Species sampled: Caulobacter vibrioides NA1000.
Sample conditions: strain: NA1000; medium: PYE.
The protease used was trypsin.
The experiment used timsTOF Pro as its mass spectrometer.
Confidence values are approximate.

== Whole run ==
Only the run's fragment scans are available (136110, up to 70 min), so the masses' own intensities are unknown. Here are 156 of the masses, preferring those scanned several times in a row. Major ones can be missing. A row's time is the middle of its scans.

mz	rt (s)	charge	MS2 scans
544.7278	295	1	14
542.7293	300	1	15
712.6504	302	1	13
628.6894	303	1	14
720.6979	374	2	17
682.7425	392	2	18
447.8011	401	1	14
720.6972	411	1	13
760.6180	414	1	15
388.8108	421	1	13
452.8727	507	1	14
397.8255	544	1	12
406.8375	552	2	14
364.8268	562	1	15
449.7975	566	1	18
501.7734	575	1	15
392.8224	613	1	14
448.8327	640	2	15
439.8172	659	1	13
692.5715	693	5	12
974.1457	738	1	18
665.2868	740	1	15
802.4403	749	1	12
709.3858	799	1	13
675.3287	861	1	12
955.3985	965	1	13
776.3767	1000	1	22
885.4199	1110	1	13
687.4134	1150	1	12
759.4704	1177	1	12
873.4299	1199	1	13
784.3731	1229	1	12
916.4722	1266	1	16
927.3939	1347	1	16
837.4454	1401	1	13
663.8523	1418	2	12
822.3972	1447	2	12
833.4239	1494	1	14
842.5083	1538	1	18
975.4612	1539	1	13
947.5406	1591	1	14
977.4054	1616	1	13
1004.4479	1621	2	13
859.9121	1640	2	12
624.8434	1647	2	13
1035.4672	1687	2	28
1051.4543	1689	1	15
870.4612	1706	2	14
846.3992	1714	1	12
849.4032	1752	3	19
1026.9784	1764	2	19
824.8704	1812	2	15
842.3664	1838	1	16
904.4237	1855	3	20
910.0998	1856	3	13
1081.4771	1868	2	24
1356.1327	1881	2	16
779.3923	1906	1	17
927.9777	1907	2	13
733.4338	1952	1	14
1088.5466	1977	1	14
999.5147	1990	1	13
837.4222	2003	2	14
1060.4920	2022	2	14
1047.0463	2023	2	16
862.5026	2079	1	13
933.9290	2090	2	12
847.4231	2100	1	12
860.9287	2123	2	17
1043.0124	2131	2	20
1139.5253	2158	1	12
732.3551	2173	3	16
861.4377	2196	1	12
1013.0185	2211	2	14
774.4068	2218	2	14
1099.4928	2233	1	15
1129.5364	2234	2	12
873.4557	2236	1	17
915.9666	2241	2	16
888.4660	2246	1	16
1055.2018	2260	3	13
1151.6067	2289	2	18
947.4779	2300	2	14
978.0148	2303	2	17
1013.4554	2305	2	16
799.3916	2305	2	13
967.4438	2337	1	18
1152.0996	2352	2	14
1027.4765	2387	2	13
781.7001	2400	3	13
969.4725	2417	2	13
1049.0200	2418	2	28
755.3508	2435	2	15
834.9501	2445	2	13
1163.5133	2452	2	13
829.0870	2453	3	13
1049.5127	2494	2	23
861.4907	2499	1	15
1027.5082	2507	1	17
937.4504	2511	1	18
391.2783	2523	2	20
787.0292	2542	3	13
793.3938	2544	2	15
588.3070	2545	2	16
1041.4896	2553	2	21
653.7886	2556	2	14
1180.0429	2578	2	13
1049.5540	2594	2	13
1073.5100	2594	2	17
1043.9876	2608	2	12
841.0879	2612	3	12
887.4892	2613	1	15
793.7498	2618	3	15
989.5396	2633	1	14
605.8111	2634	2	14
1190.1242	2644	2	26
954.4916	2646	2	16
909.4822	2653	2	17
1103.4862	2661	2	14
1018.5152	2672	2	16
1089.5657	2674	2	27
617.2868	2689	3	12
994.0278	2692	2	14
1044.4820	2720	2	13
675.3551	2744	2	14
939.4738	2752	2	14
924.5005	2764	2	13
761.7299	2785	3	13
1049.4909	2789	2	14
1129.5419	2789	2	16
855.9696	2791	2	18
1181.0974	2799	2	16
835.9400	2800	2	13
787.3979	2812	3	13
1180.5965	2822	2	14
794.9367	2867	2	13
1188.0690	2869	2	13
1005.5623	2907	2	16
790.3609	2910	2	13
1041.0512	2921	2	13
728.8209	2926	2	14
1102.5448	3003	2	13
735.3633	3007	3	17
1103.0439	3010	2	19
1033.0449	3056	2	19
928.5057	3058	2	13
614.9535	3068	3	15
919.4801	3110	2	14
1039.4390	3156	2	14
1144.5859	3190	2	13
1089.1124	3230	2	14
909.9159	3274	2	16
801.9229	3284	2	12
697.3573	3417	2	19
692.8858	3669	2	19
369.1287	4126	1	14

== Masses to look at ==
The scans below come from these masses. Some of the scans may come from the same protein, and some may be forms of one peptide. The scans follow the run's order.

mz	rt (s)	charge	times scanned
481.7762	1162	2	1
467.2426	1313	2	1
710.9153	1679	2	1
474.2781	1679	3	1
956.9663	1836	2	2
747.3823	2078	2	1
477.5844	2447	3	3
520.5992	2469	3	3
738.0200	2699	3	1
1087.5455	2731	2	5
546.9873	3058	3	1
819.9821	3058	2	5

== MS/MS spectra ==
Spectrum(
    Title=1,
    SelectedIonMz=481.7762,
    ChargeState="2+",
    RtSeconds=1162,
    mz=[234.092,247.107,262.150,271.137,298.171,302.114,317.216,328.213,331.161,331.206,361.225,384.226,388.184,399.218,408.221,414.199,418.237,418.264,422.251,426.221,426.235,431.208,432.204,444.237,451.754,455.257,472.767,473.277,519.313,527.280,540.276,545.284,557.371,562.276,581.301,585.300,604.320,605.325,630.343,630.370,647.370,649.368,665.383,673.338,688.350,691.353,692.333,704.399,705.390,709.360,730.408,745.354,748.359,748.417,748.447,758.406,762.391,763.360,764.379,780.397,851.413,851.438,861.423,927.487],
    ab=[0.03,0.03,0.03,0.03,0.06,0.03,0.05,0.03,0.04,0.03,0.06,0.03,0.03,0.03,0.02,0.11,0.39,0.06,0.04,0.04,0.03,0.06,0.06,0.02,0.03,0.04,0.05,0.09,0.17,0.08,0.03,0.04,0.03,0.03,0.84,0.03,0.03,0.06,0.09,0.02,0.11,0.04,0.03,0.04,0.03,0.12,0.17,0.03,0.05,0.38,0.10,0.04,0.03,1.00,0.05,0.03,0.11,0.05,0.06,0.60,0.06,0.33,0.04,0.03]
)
Top hit: TITQTTIGK - 0.99
Peak identities:
- y3, 317.216
- y4, 418.264
- y5, 519.313
- y6, 647.370
- y7, 748.417
- y6-NH3, 630.343
- y7-H2O, 730.408
- y8-H2O^2+, 422.251
- b4-H2O, 426.235
- b5-H2O, 527.280
- precursor-H2O^2+, 472.767
- internal-TQT, 331.161
- internal-TQTT, 432.204

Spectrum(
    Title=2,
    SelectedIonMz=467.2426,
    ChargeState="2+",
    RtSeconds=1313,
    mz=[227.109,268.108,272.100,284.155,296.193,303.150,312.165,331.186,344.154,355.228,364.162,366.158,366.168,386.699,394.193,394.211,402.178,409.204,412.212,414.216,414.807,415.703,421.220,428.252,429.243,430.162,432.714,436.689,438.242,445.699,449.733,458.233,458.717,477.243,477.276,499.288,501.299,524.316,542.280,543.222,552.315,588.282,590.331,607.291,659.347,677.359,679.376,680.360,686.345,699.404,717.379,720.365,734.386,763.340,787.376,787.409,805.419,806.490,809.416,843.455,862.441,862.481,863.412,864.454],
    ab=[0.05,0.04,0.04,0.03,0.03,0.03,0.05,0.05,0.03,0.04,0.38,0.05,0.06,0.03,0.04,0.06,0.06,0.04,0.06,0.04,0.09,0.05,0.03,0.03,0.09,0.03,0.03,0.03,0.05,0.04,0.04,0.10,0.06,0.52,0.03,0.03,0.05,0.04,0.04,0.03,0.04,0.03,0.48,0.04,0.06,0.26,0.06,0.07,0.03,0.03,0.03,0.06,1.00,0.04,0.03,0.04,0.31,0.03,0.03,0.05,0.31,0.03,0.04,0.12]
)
Top hit: AGAGSLIGC[Carbamidomethyl]K - 0.99
Peak identities:
- y3, 364.162
- y4, 477.243
- y5, 590.331
- y6, 677.359
- y7, 734.386
- y8, 805.419
- y9, 862.441
- b5, 344.154
- b9, 787.376
- y6-H2O, 659.347
- y8-H2O, 787.409
- y8-H2O^2+, 394.211
- b7-H2O, 552.315
- precursor-H2O^2+, 458.233

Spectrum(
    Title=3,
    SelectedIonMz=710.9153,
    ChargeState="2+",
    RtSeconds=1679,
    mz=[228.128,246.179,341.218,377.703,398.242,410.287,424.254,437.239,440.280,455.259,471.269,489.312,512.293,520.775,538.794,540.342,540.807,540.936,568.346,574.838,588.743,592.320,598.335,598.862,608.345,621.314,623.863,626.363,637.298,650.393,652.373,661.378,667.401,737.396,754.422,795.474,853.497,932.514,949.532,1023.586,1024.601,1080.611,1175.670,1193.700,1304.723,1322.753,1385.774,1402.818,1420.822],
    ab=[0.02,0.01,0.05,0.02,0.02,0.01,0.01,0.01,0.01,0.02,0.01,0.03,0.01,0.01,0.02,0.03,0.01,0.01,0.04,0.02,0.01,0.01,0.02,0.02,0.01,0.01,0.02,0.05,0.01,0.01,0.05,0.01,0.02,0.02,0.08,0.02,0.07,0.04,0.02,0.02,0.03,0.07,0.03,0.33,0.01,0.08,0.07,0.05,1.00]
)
Top hit: VQLGGLVQHGSVVK - 0.99
Peak identities:
- y2, 246.179
- y5, 489.312
- y6, 626.363
- y7, 754.422
- y8, 853.497
- y10, 1023.586
- y10^2+, 512.293
- y11, 1080.611
- y11^2+, 540.807
- y12, 1193.700
- y13^2+, 661.378
- b3, 341.218
- b4, 398.242
- b5, 455.259
- b6, 568.346
- b7, 667.401
- b8, 795.474
- b9, 932.514
- b11^2+, 538.794
- b12, 1175.670
- y6-H2O, 608.345
- y7-NH3, 737.396
- y9-NH3, 949.532
- y13-NH3, 1304.723
- y13-H2O^2+, 652.373
- b7-NH3, 650.393
- precursor, 1420.822

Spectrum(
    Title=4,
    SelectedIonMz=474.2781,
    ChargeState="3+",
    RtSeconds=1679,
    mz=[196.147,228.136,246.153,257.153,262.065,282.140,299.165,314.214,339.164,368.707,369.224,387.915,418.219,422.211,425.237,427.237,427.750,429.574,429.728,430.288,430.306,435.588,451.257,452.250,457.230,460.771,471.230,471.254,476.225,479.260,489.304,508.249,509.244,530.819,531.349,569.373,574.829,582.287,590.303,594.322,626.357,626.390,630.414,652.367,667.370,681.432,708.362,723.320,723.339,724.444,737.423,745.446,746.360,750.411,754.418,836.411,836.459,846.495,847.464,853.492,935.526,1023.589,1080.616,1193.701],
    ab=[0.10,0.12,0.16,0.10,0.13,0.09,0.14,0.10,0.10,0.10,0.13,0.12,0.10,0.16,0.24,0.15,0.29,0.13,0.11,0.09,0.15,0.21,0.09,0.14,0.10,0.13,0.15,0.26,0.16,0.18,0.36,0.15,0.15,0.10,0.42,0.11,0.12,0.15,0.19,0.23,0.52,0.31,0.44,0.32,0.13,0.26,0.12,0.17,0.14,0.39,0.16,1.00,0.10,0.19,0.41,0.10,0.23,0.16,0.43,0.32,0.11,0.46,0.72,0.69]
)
The same neutral mass as scan 3, at another charge and at about the same time. The peaks in common include that scan's y5, y6, y7, y8, y10, y11 and y12.
Top hit: VQLGGLVQHGSVVK - 0.99
Peak identities:
- y5, 489.304
- y6, 626.357
- y7, 754.418
- y8, 853.492
- y10, 1023.589
- y11, 1080.616
- y12, 1193.701
- b2, 228.136
- y7-H2O^2+, 368.707
- y8-NH3, 836.459
- y13-H2O^2+, 652.367

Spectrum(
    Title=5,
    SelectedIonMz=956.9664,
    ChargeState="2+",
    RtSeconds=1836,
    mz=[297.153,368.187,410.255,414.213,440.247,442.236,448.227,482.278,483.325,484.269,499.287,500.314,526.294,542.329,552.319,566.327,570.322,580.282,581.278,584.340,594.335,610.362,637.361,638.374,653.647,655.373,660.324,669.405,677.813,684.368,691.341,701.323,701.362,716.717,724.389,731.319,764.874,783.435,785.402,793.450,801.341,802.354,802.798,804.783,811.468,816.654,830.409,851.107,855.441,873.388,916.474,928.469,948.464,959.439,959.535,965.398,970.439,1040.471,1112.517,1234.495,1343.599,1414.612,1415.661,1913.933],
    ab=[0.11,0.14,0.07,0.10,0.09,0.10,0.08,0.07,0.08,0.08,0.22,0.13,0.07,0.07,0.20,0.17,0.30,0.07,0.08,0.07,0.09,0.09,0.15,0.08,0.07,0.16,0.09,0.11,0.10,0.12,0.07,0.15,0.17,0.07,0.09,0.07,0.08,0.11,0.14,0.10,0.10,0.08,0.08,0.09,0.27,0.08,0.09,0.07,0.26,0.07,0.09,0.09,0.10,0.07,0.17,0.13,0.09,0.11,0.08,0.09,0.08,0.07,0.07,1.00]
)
Top hit: AAATALAMTAAPAAHAMDEK - 0.80
Peak identities:
- y7, 801.341
- y10, 1040.471
- y13, 1343.599
- y14, 1414.612
- b6, 499.287
- b7, 570.322
- b8, 701.362
- b4-H2O, 297.153
- b5-H2O, 368.187
- b7-H2O, 552.319
- b10-H2O, 855.441
- a7, 542.329
- precursor-NH3^2+, 948.464
- internal-PAAHA, 448.227

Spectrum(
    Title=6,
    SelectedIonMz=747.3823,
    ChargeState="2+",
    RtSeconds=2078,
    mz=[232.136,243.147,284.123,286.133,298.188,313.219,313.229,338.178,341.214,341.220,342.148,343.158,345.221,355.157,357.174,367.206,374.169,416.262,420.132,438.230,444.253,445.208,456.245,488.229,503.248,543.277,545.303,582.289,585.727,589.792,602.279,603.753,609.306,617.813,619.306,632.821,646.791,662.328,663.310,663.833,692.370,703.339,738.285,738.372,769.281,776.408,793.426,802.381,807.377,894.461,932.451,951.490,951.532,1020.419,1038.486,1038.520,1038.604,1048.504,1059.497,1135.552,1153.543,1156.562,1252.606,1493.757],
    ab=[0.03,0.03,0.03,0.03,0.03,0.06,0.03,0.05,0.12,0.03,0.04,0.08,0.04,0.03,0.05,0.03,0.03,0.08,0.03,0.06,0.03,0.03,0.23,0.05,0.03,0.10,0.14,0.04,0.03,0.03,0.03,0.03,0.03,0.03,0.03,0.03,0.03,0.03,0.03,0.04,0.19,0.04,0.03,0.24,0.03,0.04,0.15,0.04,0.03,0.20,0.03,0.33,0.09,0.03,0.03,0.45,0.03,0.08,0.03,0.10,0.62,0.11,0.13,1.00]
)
Top hit: LGAVDSGTTFQ[Deamidated]ALGR - 0.99
Peak identities:
- y2, 232.136
- y3, 345.221
- y4, 416.262
- y5, 545.303
- y6, 692.370
- y7, 793.426
- y8, 894.461
- y9, 951.490
- y10, 1038.520
- y11, 1153.543
- y12, 1252.606
- y13^2+, 662.328
- b4, 341.220
- b5, 456.245
- b6, 543.277
- b9, 802.381
- y11-H2O, 1135.552
- y12-H2O^2+, 617.813
- b5-H2O, 438.230
- b7-H2O, 582.289
- precursor-H2O^2+, 738.372
- precursor, 1493.757
- internal-GAVD, 343.158

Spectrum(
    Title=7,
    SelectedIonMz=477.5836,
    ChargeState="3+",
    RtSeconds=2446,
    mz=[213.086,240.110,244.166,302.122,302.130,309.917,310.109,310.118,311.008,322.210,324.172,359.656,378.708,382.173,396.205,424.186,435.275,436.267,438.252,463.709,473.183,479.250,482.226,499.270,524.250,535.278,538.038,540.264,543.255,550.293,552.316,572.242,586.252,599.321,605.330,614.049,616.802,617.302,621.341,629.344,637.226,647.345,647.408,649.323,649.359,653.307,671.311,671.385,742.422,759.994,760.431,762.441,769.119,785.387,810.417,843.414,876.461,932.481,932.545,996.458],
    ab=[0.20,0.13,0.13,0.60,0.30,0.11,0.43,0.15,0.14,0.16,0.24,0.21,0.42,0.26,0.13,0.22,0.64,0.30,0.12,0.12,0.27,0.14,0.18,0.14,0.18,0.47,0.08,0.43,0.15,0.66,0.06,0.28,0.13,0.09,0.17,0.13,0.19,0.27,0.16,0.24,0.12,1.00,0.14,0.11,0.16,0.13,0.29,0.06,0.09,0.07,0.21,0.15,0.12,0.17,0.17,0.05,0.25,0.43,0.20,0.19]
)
Top hit: VVYHGDLPDLFR - 0.99
Peak identities:
- y3, 435.275
- y4, 550.293
- y5, 647.345
- y5^2+, 324.172
- y6, 760.431
- y8, 932.481
- y9^2+, 535.278
- y10^2+, 616.802
- b4, 499.270
- b6, 671.311
- b9, 996.458
- y5-H2O, 629.344
- y6-H2O, 742.422
- b6-H2O, 653.307
- y10^2+ 13C, 617.302

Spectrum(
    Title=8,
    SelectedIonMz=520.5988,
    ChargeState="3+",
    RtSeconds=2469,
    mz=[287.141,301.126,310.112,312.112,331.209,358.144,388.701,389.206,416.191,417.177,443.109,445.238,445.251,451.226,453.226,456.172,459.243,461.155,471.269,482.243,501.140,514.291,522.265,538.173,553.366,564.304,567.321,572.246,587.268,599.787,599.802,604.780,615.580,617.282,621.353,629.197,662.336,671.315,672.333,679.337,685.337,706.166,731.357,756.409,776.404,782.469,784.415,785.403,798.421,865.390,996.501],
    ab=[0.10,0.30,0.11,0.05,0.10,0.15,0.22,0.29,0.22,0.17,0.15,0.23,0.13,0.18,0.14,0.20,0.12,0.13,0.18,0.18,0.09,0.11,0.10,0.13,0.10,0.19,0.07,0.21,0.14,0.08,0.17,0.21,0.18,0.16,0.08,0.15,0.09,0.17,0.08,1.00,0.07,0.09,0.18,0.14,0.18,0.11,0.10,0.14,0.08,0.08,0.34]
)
Against scan 7, this peptide measures about 129.05 Da heavier. Shared peaks include scan 7's b6. Shifted by that mass, divided by the ion's charge: that scan's y4 to 679.337 (y5 here), y5 to 776.404 (y6 here), y5^2+ to 388.701 (y6^2+ here), y9^2+ to 599.802 (y10^2+ here).
Top hit: VVYHGDLPDLFRE - 0.99
Peak identities:
- y3, 451.226
- y4, 564.304
- y5, 679.337
- y6, 776.404
- y6^2+, 388.701
- y7^2+, 445.238
- y10^2+, 599.802
- b6, 671.315
- y9-H2O^2+, 522.265
- y11-H2O^2+, 672.333
- internal-HGD, 310.112

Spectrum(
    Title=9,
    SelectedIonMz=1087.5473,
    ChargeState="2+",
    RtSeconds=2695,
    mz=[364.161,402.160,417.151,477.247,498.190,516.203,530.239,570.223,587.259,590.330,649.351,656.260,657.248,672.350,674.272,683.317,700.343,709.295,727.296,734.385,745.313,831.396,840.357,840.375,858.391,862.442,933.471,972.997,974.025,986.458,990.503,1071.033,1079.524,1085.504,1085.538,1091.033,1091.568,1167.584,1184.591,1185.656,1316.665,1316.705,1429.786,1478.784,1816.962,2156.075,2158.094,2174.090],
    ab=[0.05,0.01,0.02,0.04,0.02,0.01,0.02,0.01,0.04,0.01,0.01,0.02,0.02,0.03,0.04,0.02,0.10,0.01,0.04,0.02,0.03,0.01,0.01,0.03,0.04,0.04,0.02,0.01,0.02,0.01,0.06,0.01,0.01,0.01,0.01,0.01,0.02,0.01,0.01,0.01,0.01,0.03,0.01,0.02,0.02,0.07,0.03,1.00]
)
Against scan 2, this peptide measures about 1240.61 Da heavier. The peaks in common include that scan's y3, y4, y5, y7 and y9.
Top hit: NDQGTGTAIGAVVGAGAGSLIGC[Carbamidomethyl]K - 0.99
Peak identities:
- y3, 364.161
- y4, 477.247
- y5, 590.330
- y7, 734.385
- y9, 862.442
- y10, 933.471
- y11, 990.503
- y15, 1316.705
- y16, 1429.786
- y21, 1816.962
- y22^2+, 972.997
- b5, 516.203
- b7, 674.272
- b8, 745.313
- b9, 858.391
- b11, 986.458
- b12, 1085.538
- b13, 1184.591
- b5-H2O, 498.190
- b7-H2O, 656.260
- b7-NH3, 657.248
- b8-H2O, 727.296
- b9-H2O, 840.375
- b13-NH3, 1167.584
- precursor, 2174.090
- internal-DQGT, 402.160

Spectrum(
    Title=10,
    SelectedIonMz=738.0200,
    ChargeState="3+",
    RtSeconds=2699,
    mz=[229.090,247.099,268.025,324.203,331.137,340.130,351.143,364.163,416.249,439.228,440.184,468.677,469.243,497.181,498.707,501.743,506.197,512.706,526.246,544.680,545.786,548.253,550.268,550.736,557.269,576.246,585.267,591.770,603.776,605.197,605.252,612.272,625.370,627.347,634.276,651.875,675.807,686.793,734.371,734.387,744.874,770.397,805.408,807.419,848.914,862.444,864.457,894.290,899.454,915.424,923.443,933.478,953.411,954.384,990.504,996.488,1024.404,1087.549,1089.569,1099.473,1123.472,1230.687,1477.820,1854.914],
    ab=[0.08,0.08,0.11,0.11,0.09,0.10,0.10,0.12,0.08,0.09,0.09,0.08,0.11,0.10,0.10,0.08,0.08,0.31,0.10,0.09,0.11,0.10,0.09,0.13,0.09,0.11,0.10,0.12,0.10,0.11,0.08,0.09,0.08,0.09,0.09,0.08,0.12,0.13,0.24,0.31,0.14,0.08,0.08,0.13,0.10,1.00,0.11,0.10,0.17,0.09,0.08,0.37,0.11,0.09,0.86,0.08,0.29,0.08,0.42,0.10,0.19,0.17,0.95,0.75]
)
Top hit: none found

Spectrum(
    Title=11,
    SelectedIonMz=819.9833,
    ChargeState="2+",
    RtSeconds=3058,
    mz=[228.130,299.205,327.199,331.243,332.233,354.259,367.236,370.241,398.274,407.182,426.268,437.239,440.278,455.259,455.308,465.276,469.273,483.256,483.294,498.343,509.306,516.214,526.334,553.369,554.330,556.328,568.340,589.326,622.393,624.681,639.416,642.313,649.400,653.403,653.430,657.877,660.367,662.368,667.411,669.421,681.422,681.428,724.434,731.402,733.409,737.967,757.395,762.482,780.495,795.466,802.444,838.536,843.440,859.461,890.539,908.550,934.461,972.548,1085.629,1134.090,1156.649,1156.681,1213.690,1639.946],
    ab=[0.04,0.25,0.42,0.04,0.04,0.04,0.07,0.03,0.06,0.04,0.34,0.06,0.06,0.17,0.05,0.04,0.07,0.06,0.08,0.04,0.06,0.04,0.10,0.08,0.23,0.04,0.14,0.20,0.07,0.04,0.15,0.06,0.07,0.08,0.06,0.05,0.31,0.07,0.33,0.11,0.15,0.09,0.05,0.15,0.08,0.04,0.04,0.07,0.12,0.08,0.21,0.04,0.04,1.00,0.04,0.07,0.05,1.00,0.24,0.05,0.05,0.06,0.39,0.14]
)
Top hit: VGAVVGALLGAAAGSNLAK - 0.99
Peak identities:
- y6, 589.326
- y7, 660.367
- y8, 731.402
- y9, 802.444
- y10, 859.461
- y11, 972.548
- y12, 1085.629
- y13, 1156.681
- y14, 1213.690
- b3, 228.130
- b4, 327.199
- b5, 426.268
- b6, 483.294
- b7, 554.330
- b8, 667.411
- b9, 780.495
- b11, 908.550
- y17-NH3^2+, 733.409
- b6-H2O, 465.276
- b8-H2O, 649.400
- b9-H2O, 762.482
- b11-H2O, 890.539
- a4, 299.205
- a5, 398.274
- a7, 526.334
- a8, 639.416

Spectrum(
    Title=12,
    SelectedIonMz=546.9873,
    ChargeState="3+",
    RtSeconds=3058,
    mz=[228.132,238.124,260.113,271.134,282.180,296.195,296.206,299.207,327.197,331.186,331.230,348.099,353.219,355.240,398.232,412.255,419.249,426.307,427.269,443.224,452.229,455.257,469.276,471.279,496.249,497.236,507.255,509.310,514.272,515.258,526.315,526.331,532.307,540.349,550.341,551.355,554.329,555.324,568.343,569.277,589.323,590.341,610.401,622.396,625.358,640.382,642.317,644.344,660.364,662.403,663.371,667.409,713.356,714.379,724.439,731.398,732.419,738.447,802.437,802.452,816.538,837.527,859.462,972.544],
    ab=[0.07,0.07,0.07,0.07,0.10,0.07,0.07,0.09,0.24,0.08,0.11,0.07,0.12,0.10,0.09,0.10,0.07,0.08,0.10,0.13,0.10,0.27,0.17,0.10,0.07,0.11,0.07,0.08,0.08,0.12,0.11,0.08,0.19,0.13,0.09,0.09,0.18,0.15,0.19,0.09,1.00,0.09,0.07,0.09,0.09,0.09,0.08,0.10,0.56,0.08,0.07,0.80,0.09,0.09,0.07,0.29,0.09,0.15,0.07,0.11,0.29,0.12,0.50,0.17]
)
The same neutral mass as scan 11, at another charge and at about the same time. Shared peaks include scan 11's b7, b8, y6, y7, y8, y9, y10 and y11.
Top hit: VGAVVGALLGAAAGSNLAK - 0.99
Peak identities:
- y3, 331.230
- y5, 532.307
- y6, 589.323
- y7, 660.364
- y8, 731.398
- y9, 802.437
- y10, 859.462
- y11, 972.544
- y16^3+, 471.279
- b3, 228.132
- b4, 327.197
- b7, 554.329
- b8, 667.409
- b10, 837.527
- y8-NH3, 714.379
- a4, 299.207
- a7, 526.331

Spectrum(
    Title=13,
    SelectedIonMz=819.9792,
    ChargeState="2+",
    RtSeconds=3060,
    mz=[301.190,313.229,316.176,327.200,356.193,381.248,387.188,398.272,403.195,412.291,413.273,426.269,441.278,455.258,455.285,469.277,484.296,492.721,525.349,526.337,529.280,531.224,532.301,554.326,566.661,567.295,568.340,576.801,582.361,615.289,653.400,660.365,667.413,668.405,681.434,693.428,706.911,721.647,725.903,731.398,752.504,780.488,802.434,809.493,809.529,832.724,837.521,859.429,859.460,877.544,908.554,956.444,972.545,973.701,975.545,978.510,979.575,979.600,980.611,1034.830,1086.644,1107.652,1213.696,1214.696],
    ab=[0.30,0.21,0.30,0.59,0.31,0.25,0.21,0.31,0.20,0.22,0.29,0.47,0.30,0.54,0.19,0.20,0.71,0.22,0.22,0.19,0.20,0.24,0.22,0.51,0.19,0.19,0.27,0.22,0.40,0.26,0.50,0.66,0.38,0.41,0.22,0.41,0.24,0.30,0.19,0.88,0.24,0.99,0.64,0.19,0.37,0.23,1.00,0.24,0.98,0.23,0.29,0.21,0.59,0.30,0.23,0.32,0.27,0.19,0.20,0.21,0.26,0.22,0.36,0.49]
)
Same neutral mass as scan 12, in a different charge state and at about the same time. The peaks in common include that scan's b8, b10, y5, y7, y8, y9, y10 and y11.
Top hit: VGAVVGALLGAAAGSNLAK - 0.99
Peak identities:
- y5, 532.301
- y7, 660.365
- y8, 731.398
- y9, 802.434
- y10, 859.460
- y11, 972.545
- y14, 1213.696
- b4, 327.200
- b5, 426.269
- b7, 554.326
- b8, 667.413
- b9, 780.488
- b10, 837.521
- b11, 908.554
- b12, 979.600
- b14, 1107.652
- a5, 398.272
- a9, 752.504
- b12 13C, 980.611
- y14 13C, 1214.696

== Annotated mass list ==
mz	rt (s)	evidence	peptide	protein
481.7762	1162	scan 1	TITQTTIGK	SH3 domain protein (A0A0H3CAX6)
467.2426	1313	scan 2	AGAGSLIGC[Carbamidomethyl]K	SH3 domain protein (A0A0H3CAX6)
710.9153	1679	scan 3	VQLGGLVQHGSVVK	ccmE
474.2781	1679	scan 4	VQLGGLVQHGSVVK	ccmE
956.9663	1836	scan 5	AAATALAMTAAPAAHAMDEK (uncertain)	SH3 domain protein (A0A0H3CAX6), if the peptide is right
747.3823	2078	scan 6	LGAVDSGTTFQ[Deamidated]ALGR	SH3 domain protein (A0A0H3CAX6)
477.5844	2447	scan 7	VVYHGDLPDLFR	ccmE
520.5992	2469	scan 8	VVYHGDLPDLFRE	ccmE
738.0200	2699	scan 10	unknown	-
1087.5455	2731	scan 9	NDQGTGTAIGAVVGAGAGSLIGC[Carbamidomethyl]K	SH3 domain protein (A0A0H3CAX6)
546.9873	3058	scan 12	VGAVVGALLGAAAGSNLAK	SH3 domain protein (A0A0H3CAX6)
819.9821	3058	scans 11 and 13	VGAVVGALLGAAAGSNLAK	SH3 domain protein (A0A0H3CAX6)

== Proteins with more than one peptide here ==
- Scans 1, 2, 6, 9, 11, 12 and 13: 5 peptides of SH3 domain protein (CCNA_03169, A0A0H3CAX6). These scans cover residues 2-10, 55-97 and 153-167 of its 194 residues. Scan 5 may belong here too.
- Scans 3, 4, 7 and 8: 3 peptides of Cytochrome c-type biogenesis protein CcmE (ccmE, B8H1L5). These scans cover residues 59-72 and 91-103 of its 162 residues.